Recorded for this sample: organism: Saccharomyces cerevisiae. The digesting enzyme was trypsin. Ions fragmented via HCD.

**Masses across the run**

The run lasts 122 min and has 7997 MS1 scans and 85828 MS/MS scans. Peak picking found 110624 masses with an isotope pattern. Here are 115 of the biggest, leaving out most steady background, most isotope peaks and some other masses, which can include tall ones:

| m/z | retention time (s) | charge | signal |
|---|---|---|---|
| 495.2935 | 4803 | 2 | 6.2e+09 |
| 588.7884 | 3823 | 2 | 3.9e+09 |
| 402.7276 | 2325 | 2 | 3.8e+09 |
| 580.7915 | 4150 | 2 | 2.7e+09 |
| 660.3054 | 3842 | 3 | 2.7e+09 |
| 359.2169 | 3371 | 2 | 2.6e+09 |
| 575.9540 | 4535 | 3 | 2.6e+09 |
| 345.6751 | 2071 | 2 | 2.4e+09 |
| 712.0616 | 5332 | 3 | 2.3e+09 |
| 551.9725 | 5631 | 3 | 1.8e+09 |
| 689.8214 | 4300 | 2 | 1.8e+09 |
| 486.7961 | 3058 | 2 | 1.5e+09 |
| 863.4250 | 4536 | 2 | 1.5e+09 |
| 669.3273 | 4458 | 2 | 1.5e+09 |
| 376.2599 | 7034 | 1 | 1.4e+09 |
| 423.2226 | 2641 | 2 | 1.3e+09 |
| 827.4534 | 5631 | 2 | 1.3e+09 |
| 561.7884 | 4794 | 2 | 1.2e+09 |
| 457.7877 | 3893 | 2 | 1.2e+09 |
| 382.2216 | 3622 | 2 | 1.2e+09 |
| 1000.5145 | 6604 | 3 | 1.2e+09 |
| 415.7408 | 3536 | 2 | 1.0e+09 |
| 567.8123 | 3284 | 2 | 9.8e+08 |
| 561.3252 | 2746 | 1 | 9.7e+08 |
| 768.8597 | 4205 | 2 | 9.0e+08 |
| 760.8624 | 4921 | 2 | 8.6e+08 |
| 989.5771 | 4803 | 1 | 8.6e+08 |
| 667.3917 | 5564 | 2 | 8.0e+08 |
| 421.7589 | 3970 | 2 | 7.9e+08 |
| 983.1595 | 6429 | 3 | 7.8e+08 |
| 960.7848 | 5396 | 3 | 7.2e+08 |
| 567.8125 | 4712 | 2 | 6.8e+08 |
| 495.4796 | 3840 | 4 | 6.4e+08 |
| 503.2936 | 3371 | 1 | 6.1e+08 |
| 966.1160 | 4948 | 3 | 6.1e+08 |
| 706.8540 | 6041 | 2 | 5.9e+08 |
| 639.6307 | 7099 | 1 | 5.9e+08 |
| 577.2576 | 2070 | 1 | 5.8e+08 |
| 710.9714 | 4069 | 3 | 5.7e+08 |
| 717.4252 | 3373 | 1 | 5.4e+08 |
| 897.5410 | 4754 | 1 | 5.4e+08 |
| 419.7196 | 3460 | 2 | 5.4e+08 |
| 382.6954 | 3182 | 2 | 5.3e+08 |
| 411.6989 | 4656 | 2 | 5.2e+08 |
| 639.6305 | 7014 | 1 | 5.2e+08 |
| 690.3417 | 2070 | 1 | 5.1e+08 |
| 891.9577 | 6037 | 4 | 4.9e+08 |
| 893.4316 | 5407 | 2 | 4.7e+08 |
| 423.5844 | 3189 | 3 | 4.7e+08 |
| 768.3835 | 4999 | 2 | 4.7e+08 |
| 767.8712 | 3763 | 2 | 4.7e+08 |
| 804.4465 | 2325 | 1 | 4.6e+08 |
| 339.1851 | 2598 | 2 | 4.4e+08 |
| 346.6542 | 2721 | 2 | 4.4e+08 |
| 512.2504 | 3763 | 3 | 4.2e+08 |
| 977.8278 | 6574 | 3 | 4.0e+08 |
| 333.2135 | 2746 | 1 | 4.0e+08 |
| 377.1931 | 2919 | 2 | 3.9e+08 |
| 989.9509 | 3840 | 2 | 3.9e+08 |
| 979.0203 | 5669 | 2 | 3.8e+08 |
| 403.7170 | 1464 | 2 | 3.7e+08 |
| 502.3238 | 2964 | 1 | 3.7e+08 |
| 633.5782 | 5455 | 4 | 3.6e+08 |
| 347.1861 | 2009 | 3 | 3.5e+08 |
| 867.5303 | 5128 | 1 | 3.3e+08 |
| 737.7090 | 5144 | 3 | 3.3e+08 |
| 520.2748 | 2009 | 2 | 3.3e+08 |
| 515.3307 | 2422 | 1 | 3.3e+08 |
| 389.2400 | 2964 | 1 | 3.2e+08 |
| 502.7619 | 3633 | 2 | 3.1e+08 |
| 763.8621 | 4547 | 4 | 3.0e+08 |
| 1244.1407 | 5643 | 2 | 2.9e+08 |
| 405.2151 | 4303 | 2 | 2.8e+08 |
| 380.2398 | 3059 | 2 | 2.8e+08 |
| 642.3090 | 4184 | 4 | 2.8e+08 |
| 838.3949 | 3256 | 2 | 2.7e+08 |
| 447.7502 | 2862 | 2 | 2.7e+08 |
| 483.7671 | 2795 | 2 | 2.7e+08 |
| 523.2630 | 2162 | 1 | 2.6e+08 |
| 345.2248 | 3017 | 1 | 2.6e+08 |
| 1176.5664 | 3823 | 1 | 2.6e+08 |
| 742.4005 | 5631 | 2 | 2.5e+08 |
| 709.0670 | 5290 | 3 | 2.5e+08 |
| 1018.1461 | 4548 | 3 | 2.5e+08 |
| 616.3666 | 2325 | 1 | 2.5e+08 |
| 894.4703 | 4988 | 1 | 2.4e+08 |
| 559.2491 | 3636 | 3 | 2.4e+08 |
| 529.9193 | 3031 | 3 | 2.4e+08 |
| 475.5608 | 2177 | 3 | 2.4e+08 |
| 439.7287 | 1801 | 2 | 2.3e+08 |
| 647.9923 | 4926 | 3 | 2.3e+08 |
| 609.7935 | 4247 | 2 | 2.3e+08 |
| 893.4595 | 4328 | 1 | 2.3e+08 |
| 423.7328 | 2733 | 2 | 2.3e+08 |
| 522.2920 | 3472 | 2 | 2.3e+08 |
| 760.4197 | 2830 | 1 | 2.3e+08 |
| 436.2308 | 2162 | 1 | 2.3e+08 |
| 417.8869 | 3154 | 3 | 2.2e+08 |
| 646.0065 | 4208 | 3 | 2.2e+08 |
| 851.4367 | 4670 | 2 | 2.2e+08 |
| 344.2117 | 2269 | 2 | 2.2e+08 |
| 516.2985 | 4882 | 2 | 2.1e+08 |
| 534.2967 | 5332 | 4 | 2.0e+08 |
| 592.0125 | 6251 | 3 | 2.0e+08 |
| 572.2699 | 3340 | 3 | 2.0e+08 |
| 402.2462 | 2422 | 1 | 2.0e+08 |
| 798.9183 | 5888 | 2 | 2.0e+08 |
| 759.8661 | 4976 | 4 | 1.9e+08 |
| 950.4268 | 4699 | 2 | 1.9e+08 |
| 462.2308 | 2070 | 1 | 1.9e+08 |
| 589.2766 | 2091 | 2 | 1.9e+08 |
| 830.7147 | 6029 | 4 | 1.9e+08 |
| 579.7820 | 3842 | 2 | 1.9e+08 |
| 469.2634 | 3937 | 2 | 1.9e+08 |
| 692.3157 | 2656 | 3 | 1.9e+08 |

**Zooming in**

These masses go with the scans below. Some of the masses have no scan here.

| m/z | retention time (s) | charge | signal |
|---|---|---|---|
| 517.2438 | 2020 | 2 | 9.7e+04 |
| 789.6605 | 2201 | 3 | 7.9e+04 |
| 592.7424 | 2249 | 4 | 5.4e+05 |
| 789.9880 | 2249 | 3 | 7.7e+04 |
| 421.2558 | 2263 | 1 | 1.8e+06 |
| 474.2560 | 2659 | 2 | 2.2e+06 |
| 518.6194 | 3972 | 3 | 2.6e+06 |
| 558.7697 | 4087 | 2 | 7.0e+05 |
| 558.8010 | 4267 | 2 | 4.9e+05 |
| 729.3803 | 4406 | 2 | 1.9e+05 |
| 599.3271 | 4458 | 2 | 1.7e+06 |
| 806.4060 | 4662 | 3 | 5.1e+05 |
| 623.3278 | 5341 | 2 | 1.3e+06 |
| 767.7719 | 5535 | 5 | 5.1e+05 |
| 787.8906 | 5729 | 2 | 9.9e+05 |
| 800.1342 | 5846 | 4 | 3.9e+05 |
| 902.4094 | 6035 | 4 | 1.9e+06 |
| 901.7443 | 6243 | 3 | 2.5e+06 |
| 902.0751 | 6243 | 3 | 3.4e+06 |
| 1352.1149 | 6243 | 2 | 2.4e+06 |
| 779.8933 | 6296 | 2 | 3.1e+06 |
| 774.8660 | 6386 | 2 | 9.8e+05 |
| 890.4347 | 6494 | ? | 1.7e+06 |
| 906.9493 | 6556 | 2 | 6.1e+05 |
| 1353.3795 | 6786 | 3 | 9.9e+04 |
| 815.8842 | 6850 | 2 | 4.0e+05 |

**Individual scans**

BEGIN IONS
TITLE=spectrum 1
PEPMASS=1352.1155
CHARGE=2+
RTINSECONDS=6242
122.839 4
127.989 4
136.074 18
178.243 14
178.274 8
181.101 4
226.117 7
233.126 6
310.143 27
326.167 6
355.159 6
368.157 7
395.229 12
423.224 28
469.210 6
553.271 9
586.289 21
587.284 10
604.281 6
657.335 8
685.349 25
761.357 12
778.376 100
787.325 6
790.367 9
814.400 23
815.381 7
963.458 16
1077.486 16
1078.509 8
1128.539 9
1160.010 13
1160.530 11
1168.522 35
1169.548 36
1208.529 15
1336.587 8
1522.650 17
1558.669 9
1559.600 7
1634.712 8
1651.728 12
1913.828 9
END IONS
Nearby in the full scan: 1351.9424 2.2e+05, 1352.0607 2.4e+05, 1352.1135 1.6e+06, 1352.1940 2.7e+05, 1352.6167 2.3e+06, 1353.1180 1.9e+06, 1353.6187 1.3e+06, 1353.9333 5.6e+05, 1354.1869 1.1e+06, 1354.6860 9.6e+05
Fragment ions:
| m/z | ion |
|---|---|
| 553.271 | y4 |
| 778.376 | y6 +PQ |
| 963.458 | y8 +GQ |
| 1077.486 | y9 +N |
| 1208.529 | y10 +M |
| 1336.587 | y11 +Q |
| 1522.650 | y12 +W |
| 1651.728 | y13 +E |
| 1913.828 | y15 +YV |
| 1168.522 | y19^2 |
| 368.157 | b3 +GFY |
| 790.367 | b7 |
| 761.357 | y6-17 |
| 1634.712 | y13-17 |
| 1160.010 | y19-17^2 |
| 226.117 | int. QP |
| 326.167 | int. PDI |
| 355.159 | int. PQE |
| 423.224 | int. PPDI |
| 685.349 | int. PPDIYV |
| 136.074 | imm(Y) |
Interpretation: GFYPPDIYVEWQMNGQPQENYK (probable, 90%)

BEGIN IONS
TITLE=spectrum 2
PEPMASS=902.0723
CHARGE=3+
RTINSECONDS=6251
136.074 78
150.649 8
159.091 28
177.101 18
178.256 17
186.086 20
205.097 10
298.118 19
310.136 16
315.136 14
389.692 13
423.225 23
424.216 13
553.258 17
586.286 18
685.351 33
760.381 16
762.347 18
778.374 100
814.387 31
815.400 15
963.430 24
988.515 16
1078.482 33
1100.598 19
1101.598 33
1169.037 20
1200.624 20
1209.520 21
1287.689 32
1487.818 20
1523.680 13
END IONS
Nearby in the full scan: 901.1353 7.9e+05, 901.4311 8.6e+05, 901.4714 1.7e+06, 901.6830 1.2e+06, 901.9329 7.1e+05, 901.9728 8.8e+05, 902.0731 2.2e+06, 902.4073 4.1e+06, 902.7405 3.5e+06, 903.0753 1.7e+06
Relative to scan 1, the neutral mass is about 0.98 Da heavier. The peaks in common include that scan's y4 and y6. Moved by the same mass, divided by the ion's charge: that scan's y9 to 1078.482, y10 to 1209.520, y19^2 to 1169.037.
Fragment ions:
| m/z | ion |
|---|---|
| 424.216 | y3 +NYK |
| 553.258 | y4 +E |
| 778.374 | y6 +PQ |
| 389.692 | y6^2 |
| 1078.482 | y9 +N[+0.9840]GQ |
| 1209.520 | y10 +M |
| 1523.680 | y12 +WQ |
| 762.347 | y12^2 |
| 1169.037 | y19^2 |
| 205.097 | b2 +GF |
| 177.101 | a2 |
| 186.086 | int. GQ |
| 423.225 | int. PPDI |
| 586.286 | int. PPDIY |
| 136.074 | imm(Y) |
| 159.091 | imm(W) |
Interpretation: GFYPPDIYVEWQMN[+0.9840]GQPQENYK (probable, 85%)

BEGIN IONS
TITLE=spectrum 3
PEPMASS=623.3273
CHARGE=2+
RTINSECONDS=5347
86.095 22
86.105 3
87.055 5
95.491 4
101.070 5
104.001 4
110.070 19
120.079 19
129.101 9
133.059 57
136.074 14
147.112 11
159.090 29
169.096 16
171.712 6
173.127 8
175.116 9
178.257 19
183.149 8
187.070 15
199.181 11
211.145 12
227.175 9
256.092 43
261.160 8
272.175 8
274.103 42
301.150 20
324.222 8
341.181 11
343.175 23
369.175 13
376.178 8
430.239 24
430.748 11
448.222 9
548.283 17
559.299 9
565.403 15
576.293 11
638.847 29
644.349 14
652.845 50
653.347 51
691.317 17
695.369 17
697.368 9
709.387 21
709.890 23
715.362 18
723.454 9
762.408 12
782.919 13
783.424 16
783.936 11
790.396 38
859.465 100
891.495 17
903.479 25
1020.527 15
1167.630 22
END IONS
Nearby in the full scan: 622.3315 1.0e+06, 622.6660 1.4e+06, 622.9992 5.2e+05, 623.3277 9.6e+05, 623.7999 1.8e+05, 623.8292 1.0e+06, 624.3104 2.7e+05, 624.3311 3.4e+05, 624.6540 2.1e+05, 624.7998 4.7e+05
Fragment ions:
| m/z | ion |
|---|---|
| 147.112 | y1 +K |
| 261.160 | y2 +N |
| 376.178 | y3 +D |
| 576.293 | y5 +SI |
| 691.317 | y6 +D |
| 790.396 | y7 +V |
| 903.479 | y8 +I |
| 343.175 | b3 +VGW |
| 129.101 | a2 |
| 86.095 | imm(L/I) |
| 87.055 | imm(N) |
| 159.090 | imm(W) |
Interpretation: VGWIVDSIDNK (secure, 98%)

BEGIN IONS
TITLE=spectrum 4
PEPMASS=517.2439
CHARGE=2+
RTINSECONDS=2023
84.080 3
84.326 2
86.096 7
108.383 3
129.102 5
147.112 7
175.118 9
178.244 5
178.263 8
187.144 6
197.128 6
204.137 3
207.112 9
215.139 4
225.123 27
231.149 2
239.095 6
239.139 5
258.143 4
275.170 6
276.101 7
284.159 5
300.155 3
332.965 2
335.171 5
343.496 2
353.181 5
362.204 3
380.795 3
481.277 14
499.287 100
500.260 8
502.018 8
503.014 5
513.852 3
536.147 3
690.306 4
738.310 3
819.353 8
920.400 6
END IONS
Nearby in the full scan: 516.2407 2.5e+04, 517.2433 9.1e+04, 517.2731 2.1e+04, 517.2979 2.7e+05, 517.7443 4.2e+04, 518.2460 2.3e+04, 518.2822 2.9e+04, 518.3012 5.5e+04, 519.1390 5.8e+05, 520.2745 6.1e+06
Fragment ions:
| m/z | ion |
|---|---|
| 147.112 | y1 +K |
| 204.137 | y2 +G |
| 690.306 | y6 |
| 819.353 | y7 +E |
| 920.400 | y8 +T |
| 215.139 | b2 +IT |
| 129.102 | y1-18 |
| 197.128 | b2-18 |
| 187.144 | a2 |
| 84.080 | imm(K-17) |
| 86.096 | imm(L/I) |
Interpretation: ITEEQDNGK (probable, 90%)

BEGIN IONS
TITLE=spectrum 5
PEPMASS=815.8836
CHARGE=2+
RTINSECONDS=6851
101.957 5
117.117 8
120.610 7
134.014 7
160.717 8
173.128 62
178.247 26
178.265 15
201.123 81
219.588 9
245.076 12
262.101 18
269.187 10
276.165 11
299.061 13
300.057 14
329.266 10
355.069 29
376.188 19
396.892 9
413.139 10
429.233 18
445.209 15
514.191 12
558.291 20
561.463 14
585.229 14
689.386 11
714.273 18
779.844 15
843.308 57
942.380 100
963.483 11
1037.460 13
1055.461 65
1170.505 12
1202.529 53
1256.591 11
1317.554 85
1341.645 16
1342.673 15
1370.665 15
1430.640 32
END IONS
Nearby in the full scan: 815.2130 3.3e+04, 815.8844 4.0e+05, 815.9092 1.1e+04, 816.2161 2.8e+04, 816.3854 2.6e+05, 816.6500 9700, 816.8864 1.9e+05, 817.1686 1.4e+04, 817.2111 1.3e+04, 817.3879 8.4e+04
Fragment ions:
| m/z | ion |
|---|---|
| 300.057 | y2 +NE[+37.9559] |
| 413.139 | y3 +L |
| 514.191 | y4 +T |
| 585.229 | y5 +A |
| 714.273 | y6 +E |
| 843.308 | y7 +E |
| 942.380 | y8 +V |
| 1055.461 | y9 +L |
| 1202.529 | y10 +F |
| 1317.554 | y11 +D |
| 1430.640 | y12 +I |
| 201.123 | b2 +SL |
| 429.233 | b4 +ID |
| 689.386 | b6 +FL |
| 1037.460 | y9-18 |
| 558.291 | b5-18 |
| 173.128 | a2 |
| 376.188 | int. IDF |
Interpretation: SLIDFLVEEATLNE plus a potassium ion in place of a proton (+37.956 Da), site not determined (probable, 90%)

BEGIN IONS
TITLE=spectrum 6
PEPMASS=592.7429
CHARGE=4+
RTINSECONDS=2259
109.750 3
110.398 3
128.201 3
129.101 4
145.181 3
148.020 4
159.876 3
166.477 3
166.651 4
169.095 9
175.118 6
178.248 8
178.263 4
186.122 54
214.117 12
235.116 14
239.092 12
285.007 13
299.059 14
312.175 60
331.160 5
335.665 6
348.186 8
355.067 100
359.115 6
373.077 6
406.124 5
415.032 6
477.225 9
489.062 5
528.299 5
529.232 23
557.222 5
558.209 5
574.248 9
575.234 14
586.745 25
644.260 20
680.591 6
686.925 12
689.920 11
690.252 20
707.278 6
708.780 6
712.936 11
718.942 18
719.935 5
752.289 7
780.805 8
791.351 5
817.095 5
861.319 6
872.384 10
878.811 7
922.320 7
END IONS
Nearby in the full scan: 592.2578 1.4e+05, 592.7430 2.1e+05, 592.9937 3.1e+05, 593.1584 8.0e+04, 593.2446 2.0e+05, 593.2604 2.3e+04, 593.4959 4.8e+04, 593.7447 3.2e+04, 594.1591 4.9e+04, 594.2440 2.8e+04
Fragment ions:
| m/z | ion |
|---|---|
| 175.118 | y1 +R |
| 312.175 | y2 +H |
| 335.665 | y5^2 +DKD |
| 872.384 | y7 +SD |
| 529.232 | y9^2 +GQ |
| 586.745 | y10^2 +N[+0.9840] |
| 644.260 | y11^2 +D |
| 708.780 | y12^2 +E |
| 752.289 | y13^2 +S |
| 780.805 | y14^2 +G |
| 718.942 | y19^3 |
| 214.117 | b2 +NV |
| 186.122 | a2 |
Interpretation: NVPHGC[+71.0371]EGSEDN[+0.9840]GQSDDKDHR (probable, 90%)

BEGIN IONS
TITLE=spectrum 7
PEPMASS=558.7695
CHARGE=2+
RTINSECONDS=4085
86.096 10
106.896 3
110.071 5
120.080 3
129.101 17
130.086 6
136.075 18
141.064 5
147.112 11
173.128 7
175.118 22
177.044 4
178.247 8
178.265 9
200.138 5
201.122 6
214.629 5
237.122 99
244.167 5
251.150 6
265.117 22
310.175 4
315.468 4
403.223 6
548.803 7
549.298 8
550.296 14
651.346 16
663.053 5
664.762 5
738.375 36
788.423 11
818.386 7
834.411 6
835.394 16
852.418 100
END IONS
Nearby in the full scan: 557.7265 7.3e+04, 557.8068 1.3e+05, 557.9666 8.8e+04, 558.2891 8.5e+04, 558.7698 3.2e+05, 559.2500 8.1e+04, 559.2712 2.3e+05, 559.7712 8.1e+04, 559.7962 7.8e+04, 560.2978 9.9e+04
Fragment ions:
| m/z | ion |
|---|---|
| 175.118 | y1 +R |
| 550.296 | y4 +FID |
| 651.346 | y5 +T |
| 738.375 | y6 +S |
| 852.418 | y7 +N |
| 265.117 | b2 +TY |
| 834.411 | y7-18 |
| 835.394 | y7-17 |
| 237.122 | a2 |
| 86.096 | imm(L/I) |
| 120.080 | imm(F) |
| 136.075 | imm(Y) |
Interpretation: TYNSTFIDR (secure, 99%)

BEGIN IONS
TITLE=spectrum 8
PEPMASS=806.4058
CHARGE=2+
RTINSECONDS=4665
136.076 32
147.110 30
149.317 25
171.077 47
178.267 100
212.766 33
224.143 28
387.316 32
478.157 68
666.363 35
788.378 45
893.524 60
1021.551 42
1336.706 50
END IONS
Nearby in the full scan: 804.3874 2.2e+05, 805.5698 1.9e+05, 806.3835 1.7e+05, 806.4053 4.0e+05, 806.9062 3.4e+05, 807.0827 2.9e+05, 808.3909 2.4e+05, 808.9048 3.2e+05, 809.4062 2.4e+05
Fragment ions:
| m/z | ion |
|---|---|
| 147.110 | y1 +K |
| 893.524 | y8 |
| 1021.551 | y9 +Q |
| 1336.706 | y12 +SDI |
| 478.157 | b4 |
| 136.076 | imm(Y) |
Interpretation: C[+71.0371]TSDIQLNSGIVYK (probable, 90%)

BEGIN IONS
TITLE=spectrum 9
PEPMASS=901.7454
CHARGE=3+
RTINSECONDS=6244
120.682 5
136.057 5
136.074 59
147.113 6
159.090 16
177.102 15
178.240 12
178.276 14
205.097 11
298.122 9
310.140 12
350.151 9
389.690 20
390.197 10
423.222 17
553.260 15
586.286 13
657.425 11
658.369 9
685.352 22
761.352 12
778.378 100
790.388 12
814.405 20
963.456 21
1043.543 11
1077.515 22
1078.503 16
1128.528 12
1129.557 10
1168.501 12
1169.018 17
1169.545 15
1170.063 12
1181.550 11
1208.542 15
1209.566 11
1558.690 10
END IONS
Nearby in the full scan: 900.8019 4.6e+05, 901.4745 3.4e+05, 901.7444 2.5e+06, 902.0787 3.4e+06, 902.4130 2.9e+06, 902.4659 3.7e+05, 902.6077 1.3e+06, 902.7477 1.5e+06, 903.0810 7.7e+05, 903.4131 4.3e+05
Same neutral mass as scan 1, in a different charge state and at about the same time. The peaks in common include scan 1's y4, y6, y8 and y10.
Fragment ions:
| m/z | ion |
|---|---|
| 147.113 | y1 +K |
| 553.260 | y4 +ENY |
| 778.378 | y6 +PQ |
| 389.690 | y6^2 |
| 963.456 | y8 +GQ |
| 1077.515 | y9 +N |
| 1208.542 | y10 +M |
| 205.097 | b2 +GF |
| 790.388 | b7 |
| 1181.550 | b10 +YVE |
| 761.352 | y6-17 |
| 350.151 | b3-18 |
| 177.102 | a2 |
| 310.140 | int. PPD |
| 423.222 | int. PPDI |
| 586.286 | int. PPDIY |
| 685.352 | int. PPDIYV |
| 136.074 | imm(Y) |
| 159.090 | imm(W) |
Interpretation: GFYPPDIYVEWQMNGQPQENYK (probable, 90%)

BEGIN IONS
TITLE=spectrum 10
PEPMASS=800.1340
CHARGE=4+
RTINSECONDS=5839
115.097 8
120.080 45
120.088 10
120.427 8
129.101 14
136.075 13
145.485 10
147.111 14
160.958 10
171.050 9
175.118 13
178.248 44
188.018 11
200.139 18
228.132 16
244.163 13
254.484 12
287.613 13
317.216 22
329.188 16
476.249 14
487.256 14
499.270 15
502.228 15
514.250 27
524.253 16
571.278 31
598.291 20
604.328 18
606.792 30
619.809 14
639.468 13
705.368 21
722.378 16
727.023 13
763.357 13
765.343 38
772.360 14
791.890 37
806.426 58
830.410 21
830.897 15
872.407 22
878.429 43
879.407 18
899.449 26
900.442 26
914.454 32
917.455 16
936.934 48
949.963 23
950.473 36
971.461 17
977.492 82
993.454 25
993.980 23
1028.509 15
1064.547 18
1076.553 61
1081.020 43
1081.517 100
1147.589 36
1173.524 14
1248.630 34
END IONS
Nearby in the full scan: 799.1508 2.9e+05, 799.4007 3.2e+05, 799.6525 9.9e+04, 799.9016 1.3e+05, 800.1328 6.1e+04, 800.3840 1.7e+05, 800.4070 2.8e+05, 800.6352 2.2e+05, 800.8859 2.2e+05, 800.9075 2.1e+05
Fragment ions:
| m/z | ion |
|---|---|
| 147.111 | y1 +K |
| 722.378 | y6 |
| 772.360 | y14^2 |
| 872.407 | y16^2 +SI |
| 936.934 | y17^2 +E |
| 993.454 | y18^2 +I |
| 899.449 | b8 |
| 514.250 | b9^2 +Q |
| 571.278 | b10^2 +N |
| 606.792 | b11^2 +A |
| 878.429 | b16^2 |
| 1028.509 | b19^2 +KGD |
| 129.101 | y1-18 |
| 476.249 | y4-18 |
| 763.357 | y14-18^2 |
| 598.291 | b11-17^2 |
| 120.080 | imm(F) |
Interpretation: FPM[+15.9949]HVTAVQNAIESITKGDSM[+15.9949]DAEVAFEK (uncertain, 40%)

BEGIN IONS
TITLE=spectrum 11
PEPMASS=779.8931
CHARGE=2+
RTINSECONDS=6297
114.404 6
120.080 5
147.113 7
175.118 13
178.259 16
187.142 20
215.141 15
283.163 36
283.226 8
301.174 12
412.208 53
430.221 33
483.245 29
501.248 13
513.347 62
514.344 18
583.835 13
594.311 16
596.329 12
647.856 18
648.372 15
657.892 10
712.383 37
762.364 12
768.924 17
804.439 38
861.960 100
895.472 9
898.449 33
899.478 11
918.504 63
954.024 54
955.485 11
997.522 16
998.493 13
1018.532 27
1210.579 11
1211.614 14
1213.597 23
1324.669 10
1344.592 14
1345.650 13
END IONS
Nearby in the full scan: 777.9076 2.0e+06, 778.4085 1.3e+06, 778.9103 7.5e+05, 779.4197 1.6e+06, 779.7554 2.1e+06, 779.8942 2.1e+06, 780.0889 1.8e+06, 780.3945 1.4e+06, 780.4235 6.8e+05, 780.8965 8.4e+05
Fragment ions:
| m/z | ion |
|---|---|
| 175.118 | y1 +R |
| 898.449 | y8 |
| 997.522 | y9 +V |
| 1213.597 | y11 +SE |
| 215.141 | b2 +TL |
| 187.142 | a2 |
| 120.080 | imm(F) |
Interpretation: TLMSEVSSLTSFTR (probable, 90%)

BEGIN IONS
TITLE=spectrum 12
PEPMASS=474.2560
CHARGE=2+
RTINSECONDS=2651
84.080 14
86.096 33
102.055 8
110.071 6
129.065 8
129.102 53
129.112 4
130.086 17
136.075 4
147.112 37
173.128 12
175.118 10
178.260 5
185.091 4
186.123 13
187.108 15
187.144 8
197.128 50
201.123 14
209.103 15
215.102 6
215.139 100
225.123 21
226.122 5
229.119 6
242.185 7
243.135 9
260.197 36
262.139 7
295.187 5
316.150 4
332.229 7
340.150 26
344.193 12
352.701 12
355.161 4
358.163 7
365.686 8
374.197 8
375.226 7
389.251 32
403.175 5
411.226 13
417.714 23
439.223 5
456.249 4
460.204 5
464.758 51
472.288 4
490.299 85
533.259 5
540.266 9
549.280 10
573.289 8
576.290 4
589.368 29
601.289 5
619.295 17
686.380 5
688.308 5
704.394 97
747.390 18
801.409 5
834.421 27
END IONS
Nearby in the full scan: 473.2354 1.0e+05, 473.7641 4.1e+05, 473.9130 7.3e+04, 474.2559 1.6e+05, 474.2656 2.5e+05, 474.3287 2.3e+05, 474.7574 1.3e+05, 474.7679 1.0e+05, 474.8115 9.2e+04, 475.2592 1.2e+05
Fragment ions:
| m/z | ion |
|---|---|
| 147.112 | y1 +K |
| 262.139 | y2 +D |
| 375.226 | y3 +I |
| 619.295 | y5 +ED |
| 747.390 | y6 +K |
| 374.197 | y6^2 |
| 834.421 | y7 +S |
| 417.714 | y7^2 |
| 201.123 | b2 +LS |
| 573.289 | b5 +KED |
| 686.380 | b6 +I |
| 801.409 | b7 +D |
| 129.102 | y1-18 |
| 130.086 | y1-17 |
| 601.289 | y5-18 |
| 365.686 | y6-17^2 |
| 173.128 | a2 |
| 340.150 | int. EDI-18 |
| 358.163 | int. EDI |
| 460.204 | int. SKED |
| 84.080 | imm(K-17) |
| 86.096 | imm(L/I) |
| 102.055 | imm(E) |
Interpretation: LSKEDIDK (secure, 99%)

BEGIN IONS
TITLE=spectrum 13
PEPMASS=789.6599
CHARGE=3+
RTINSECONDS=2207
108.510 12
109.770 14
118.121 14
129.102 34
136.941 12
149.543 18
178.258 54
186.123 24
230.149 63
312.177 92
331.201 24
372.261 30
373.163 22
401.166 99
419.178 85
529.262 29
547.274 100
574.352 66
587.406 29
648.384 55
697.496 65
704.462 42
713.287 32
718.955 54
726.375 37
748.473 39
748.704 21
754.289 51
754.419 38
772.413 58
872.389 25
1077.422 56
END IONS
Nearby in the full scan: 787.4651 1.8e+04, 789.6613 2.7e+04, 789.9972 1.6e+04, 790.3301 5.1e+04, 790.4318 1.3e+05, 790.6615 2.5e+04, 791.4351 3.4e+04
Fragment ions:
| m/z | ion |
|---|---|
| 312.177 | y2 +HR |
| 872.389 | y7 |
| 1077.422 | y19^2 |
| 186.123 | a2 |
Interpretation: NVPHGC[+71.0371]EGSEDNGQSDDKDHR (uncertain, 60%)

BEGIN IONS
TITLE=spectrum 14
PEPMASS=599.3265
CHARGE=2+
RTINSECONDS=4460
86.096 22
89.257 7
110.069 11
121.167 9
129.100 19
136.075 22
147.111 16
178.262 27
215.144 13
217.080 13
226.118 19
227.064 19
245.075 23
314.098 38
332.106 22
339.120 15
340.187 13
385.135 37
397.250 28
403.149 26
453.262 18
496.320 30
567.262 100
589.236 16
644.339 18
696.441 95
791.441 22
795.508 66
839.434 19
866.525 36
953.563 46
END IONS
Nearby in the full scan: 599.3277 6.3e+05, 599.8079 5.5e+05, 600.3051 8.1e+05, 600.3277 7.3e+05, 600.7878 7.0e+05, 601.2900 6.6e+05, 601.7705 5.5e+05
Fragment ions:
| m/z | ion |
|---|---|
| 147.111 | y1 +K |
| 397.250 | y3 +HL |
| 496.320 | y4 +V |
| 696.441 | y6 +SI |
| 795.508 | y7 +V |
| 866.525 | y8 +A |
| 953.563 | y9 +S |
| 245.075 | b2 +[+42.0106]-SD |
| 332.106 | b3 +S |
| 403.149 | b4 +A |
| 589.236 | b6 +VS |
| 129.100 | y1-18 |
| 227.064 | b2-18 |
| 314.098 | b3-18 |
| 385.135 | b4-18 |
| 217.080 | a2 |
| 86.096 | imm(L/I) |
| 110.069 | imm(H) |
Interpretation: [+42.0106]-SDSAVSIVHLK (probable, 90%)

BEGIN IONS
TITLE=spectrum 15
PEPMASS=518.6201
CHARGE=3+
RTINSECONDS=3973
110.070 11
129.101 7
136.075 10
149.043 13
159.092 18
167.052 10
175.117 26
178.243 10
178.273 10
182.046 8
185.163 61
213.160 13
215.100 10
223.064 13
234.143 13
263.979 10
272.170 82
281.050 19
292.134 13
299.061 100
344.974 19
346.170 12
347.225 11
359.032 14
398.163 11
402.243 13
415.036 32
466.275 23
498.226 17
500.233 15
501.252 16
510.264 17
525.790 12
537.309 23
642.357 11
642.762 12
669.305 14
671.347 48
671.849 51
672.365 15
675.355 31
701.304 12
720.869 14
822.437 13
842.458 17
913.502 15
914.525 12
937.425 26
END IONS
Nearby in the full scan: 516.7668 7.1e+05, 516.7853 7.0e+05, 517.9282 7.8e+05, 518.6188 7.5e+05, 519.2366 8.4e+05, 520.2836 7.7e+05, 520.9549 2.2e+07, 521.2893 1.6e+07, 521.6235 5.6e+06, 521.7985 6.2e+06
Fragment ions:
| m/z | ion |
|---|---|
| 234.143 | y2 +SK |
| 347.225 | y3 +L |
| 642.357 | y6 +GTH |
| 842.458 | y8 +SI |
| 913.502 | y9 +A |
| 525.790 | y10^2 +H |
| 671.347 | y13^2 +SGF |
| 720.869 | y14^2 +V |
| 213.160 | b2 +LV |
| 129.101 | y1-18 |
| 466.275 | y4-18 |
| 185.163 | a2 |
| 110.070 | imm(H) |
| 671.849 | y13^2 M+1 |
Interpretation: LVSGFHASIGTHLSK (secure, 99%)

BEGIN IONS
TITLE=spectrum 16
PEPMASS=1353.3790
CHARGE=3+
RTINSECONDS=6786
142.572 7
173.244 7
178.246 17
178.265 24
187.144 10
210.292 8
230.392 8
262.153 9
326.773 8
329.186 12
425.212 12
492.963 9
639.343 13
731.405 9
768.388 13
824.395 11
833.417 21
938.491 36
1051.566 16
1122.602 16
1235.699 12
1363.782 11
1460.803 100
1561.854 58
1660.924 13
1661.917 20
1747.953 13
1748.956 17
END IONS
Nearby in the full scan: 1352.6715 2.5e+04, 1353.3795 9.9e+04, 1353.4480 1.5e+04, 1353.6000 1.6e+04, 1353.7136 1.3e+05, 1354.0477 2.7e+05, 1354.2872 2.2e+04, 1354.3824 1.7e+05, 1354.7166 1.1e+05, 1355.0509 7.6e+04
Fragment ions:
| m/z | ion |
|---|---|
| 262.153 | y2 +SR |
| 425.212 | y3 +Y |
| 639.343 | y5 +TL |
| 768.388 | y6 +E |
| 938.491 | y8 +GL |
| 1051.566 | y9 +L |
| 1122.602 | y10 +A |
| 1235.699 | y11 +L |
| 1460.803 | y13 +PQ |
| 1561.854 | y14 +T |
| 1660.924 | y15 +V |
| 1747.953 | y16 +S |
| 329.186 | b3 +TLN |
| 833.417 | b16^2 |
| 824.395 | b16-18^2 |
| 187.144 | a2 |
| 1661.917 | y15 M+1 |
| 1748.956 | y16 M+1 |
Interpretation: TLNPSFSEKGEFTGVAVASFLQSVTPQLALGLETLYSR (probable, 90%)

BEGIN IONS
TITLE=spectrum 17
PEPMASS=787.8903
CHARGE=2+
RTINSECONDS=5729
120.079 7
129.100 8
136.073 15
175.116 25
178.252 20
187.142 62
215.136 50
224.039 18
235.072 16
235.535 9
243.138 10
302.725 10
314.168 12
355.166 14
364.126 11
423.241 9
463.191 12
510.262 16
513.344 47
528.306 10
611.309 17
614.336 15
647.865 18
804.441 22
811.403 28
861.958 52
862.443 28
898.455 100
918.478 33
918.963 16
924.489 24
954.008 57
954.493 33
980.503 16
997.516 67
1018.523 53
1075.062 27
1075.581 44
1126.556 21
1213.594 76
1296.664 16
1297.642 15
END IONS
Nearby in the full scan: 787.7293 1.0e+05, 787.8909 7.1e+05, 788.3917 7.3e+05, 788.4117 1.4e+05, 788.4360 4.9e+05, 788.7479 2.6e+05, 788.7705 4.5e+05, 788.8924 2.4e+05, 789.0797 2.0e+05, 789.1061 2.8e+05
Against scan 11, this peptide measures about 15.99 Da heavier. The peaks in common include that scan's b2, y1, y8, y9 and y11.
Fragment ions:
| m/z | ion |
|---|---|
| 175.116 | y1 +R |
| 510.262 | y4 +SFT |
| 611.309 | y5 +T |
| 898.455 | y8 +SSL |
| 997.516 | y9 +V |
| 1126.556 | y10 +E |
| 1213.594 | y11 +S |
| 215.136 | b2 +TL |
| 980.503 | y9-17 |
| 187.142 | a2 |
| 235.072 | int. M[+15.9949]S |
| 120.079 | imm(F) |
Interpretation: TLM[+15.9949]SEVSSLTSFTR (secure, 99%)

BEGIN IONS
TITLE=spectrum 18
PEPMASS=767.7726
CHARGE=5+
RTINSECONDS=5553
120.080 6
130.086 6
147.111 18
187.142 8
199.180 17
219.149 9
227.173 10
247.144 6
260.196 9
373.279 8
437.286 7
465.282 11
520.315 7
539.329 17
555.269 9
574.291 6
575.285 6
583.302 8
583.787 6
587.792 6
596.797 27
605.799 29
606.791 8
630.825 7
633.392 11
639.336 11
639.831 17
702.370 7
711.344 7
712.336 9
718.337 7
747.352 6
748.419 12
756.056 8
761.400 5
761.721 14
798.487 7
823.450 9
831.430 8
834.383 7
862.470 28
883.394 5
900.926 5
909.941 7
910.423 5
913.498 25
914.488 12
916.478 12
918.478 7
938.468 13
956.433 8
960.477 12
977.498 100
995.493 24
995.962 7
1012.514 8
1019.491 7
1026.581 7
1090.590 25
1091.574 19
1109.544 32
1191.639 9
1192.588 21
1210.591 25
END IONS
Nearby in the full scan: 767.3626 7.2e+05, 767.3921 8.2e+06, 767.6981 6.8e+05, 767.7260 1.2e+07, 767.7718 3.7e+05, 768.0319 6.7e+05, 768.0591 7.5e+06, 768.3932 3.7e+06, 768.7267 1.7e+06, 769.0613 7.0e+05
Fragment ions:
| m/z | ion |
|---|---|
| 147.111 | y1 +K |
| 260.196 | y2 +I |
| 373.279 | y3 +L |
| 187.142 | y3^2 |
| 520.315 | y4 +M[+15.9949] |
| 633.392 | y5 +L |
| 748.419 | y6 +D |
| 977.498 | y8 +ND |
| 960.477 | y16^2 |
| 130.086 | y1-17 |
| 913.498 | y8-64 |
Interpretation: KSTANGSQNSTTGDPVIQEELAYHLTDNDDLM[+15.9949]LIK (uncertain, 60%)

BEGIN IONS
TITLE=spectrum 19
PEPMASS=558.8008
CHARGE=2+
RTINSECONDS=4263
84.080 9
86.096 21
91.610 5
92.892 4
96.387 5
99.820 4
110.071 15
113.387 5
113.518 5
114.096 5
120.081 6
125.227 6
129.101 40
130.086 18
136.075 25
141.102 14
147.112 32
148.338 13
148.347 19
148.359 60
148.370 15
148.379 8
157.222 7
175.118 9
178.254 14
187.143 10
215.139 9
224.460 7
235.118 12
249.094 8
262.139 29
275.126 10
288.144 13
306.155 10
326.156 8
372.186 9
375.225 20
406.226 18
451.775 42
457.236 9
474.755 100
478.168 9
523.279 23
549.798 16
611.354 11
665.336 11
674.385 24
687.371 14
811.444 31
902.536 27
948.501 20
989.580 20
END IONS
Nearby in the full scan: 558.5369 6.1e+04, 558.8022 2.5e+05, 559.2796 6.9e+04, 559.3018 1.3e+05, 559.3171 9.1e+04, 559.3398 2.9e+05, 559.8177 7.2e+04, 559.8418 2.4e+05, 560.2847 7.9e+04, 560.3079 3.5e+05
Fragment ions:
| m/z | ion |
|---|---|
| 147.112 | y1 +K |
| 262.139 | y2 +D |
| 375.225 | y3 +L |
| 674.385 | y5 +WL |
| 811.444 | y6 +H |
| 406.226 | y6^2 |
| 948.501 | y7 +H |
| 474.755 | y7^2 |
| 523.279 | y8^2 +P |
| 306.155 | b3 +APH |
| 129.101 | y1-18 |
| 130.086 | y1-17 |
| 288.144 | b3-18 |
| 141.102 | a2 |
| 549.798 | precursor-18^2 |
| 235.118 | int. PH |
| 275.126 | int. HH |
| 84.080 | imm(K-17) |
| 86.096 | imm(L/I) |
| 110.071 | imm(H) |
Interpretation: APHHWLLDK (secure, 99%)

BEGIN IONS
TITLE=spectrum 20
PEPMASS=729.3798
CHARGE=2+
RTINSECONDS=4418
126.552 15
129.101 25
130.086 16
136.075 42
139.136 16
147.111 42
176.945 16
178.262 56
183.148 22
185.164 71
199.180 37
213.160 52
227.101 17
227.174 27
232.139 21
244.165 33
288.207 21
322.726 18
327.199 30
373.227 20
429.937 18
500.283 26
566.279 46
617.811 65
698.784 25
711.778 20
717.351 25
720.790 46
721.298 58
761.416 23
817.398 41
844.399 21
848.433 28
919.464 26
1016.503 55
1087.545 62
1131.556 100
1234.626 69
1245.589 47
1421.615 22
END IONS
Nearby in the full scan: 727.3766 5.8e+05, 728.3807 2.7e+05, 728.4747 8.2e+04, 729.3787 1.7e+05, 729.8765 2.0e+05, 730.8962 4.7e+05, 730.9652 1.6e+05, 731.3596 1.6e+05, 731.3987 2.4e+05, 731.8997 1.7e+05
Fragment ions:
| m/z | ion |
|---|---|
| 147.111 | y1 +K |
| 761.416 | y7 |
| 848.433 | y8 +S |
| 919.464 | y9 +A |
| 1131.556 | y11 +PD |
| 566.279 | y11^2 |
| 1245.589 | y12 +N |
| 213.160 | b2 +IV |
| 327.199 | b3 +N |
| 129.101 | y1-18 |
| 130.086 | y1-17 |
| 1016.503 | y10-18 |
| 185.164 | a2 |
Interpretation: IVNPDASLGSDELK (probable, 85%)

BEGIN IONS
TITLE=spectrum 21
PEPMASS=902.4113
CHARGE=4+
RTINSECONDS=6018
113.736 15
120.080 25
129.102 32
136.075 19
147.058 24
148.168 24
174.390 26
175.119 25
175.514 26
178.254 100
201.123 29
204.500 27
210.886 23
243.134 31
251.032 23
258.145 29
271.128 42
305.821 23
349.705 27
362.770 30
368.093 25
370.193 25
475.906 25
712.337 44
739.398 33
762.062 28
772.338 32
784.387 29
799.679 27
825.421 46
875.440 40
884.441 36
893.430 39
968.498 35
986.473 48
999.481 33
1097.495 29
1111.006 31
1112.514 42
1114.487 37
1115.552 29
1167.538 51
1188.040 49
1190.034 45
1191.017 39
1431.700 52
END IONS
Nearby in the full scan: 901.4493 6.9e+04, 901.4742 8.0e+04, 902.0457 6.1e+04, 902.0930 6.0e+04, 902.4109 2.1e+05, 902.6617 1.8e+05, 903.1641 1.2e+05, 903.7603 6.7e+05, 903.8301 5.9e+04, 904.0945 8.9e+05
Fragment ions:
| m/z | ion |
|---|---|
| 175.119 | y1 +R |
| 712.337 | y5 |
| 825.421 | y6 +L |
| 999.481 | y7 +C[+71.0371] |
| 1114.487 | y8 +D |
| 1188.040 | y19^2 |
| 986.473 | b10 |
| 1190.034 | b22^2 |
| 120.080 | imm(F) |
| 136.075 | imm(Y) |
Interpretation: TTDKPLSAGDMNDEYSRGPIDDIDC[+71.0371]LNFFER with an M+1 precursor (probable, 90%)

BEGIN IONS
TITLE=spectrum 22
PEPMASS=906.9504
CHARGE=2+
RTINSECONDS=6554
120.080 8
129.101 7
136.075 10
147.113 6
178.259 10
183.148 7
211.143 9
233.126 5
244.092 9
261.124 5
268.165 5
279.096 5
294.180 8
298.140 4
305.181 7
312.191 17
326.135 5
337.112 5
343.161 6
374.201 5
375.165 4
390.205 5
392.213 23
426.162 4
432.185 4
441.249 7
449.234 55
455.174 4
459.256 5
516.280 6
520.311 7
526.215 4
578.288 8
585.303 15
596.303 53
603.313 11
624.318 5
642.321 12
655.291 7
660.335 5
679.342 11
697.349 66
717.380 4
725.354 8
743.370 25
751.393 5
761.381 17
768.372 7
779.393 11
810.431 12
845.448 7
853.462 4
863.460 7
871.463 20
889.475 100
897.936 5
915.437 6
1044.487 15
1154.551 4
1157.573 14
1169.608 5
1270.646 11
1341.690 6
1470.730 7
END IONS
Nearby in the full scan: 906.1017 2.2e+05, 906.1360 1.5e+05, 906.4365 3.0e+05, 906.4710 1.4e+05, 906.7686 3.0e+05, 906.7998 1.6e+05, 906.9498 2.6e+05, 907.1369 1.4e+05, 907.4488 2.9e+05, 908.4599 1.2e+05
Fragment ions:
| m/z | ion |
|---|---|
| 147.113 | y1 +K |
| 655.291 | y5 |
| 768.372 | y6 +I |
| 915.437 | y7 +F |
| 1044.487 | y8 +E |
| 1157.573 | y9 +I |
| 1270.646 | y10 +L |
| 1341.690 | y11 +A |
| 1470.730 | y12 +E |
| 244.092 | b2 +QD |
| 343.161 | b3 +V |
| 129.101 | y1-18 |
| 326.135 | b3-17 |
| 455.174 | b4-17 |
| 526.215 | b5-17 |
| 751.393 | b7-18 |
| 897.936 | precursor-18^2 |
| 120.080 | imm(F) |
| 136.075 | imm(Y) |
Interpretation: QDVEALIEFIYDTEK (secure, 99%)

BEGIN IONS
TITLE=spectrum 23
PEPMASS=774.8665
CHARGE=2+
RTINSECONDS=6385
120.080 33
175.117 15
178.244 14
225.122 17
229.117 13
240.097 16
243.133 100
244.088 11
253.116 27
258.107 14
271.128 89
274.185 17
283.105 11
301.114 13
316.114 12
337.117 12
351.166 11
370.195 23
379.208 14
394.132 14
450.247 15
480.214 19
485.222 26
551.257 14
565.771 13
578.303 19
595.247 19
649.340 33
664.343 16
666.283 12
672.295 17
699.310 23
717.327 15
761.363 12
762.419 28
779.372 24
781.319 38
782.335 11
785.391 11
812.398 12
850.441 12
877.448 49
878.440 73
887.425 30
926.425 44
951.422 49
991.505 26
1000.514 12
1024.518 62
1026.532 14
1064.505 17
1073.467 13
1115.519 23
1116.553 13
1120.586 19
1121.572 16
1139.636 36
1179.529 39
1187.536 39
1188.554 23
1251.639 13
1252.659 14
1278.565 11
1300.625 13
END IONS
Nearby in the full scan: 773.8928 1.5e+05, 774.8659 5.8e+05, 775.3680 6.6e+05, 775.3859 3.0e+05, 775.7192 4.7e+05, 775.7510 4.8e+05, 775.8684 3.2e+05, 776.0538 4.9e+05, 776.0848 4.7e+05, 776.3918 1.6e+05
Fragment ions:
| m/z | ion |
|---|---|
| 351.166 | y3 +GM[+15.9949]K |
| 480.214 | y4 +E |
| 781.319 | y6 +WD |
| 951.422 | y8 +GI |
| 1064.505 | y9 +L |
| 1179.529 | y10 +D |
| 271.128 | b2 +[+42.0106]-DL |
| 370.195 | b3 +V |
| 485.222 | b4 +D |
| 887.425 | y8-64 |
| 253.116 | b2-18 |
| 243.133 | a2 |
Interpretation: [+42.0106]-DLVDLGIWDEGM[+15.9949]K (favoured, 75%)

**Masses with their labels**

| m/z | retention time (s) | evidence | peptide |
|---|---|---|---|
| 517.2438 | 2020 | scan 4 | ITEEQDNGK |
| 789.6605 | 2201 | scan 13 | NVPHGC[+71.0371]EGSEDNGQSDDKDHR (uncertain) |
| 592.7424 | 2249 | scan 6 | NVPHGC[+71.0371]EGSEDN[+0.9840]GQSDDKDHR |
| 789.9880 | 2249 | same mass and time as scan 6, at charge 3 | NVPHGC[+71.0371]EGSEDN[+0.9840]GQSDDKDHR |
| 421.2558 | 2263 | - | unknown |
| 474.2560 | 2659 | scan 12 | LSKEDIDK |
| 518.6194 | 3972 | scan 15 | LVSGFHASIGTHLSK |
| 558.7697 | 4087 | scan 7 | TYNSTFIDR |
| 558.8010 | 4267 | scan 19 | APHHWLLDK |
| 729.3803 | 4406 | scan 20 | IVNPDASLGSDELK |
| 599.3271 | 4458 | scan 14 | [+42.0106]-SDSAVSIVHLK |
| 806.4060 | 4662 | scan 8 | C[+71.0371]TSDIQLNSGIVYK |
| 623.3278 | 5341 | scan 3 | VGWIVDSIDNK |
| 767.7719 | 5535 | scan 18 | KSTANGSQNSTTGDPVIQEELAYHLTDNDDLM[+15.9949]LIK (uncertain) |
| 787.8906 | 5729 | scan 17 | TLM[+15.9949]SEVSSLTSFTR |
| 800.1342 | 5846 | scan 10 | FPM[+15.9949]HVTAVQNAIESITKGDSM[+15.9949]DAEVAFEK (only a guess) |
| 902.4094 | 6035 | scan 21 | TTDKPLSAGDMNDEYSRGPIDDIDC[+71.0371]LNFFER with an M+1 precursor |
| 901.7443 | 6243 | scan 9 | GFYPPDIYVEWQMNGQPQENYK |
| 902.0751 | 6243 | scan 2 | GFYPPDIYVEWQMN[+0.9840]GQPQENYK |
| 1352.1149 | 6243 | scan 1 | GFYPPDIYVEWQMNGQPQENYK |
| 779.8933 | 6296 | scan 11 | TLMSEVSSLTSFTR |
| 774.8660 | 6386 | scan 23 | [+42.0106]-DLVDLGIWDEGM[+15.9949]K (uncertain) |
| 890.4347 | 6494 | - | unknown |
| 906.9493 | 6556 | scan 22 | QDVEALIEFIYDTEK |
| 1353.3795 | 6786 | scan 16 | TLNPSFSEKGEFTGVAVASFLQSVTPQLALGLETLYSR |
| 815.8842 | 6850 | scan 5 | SLIDFLVEEATLNE and a potassium ion in place of a proton (+37.956 Da), position not fixed by the fragments |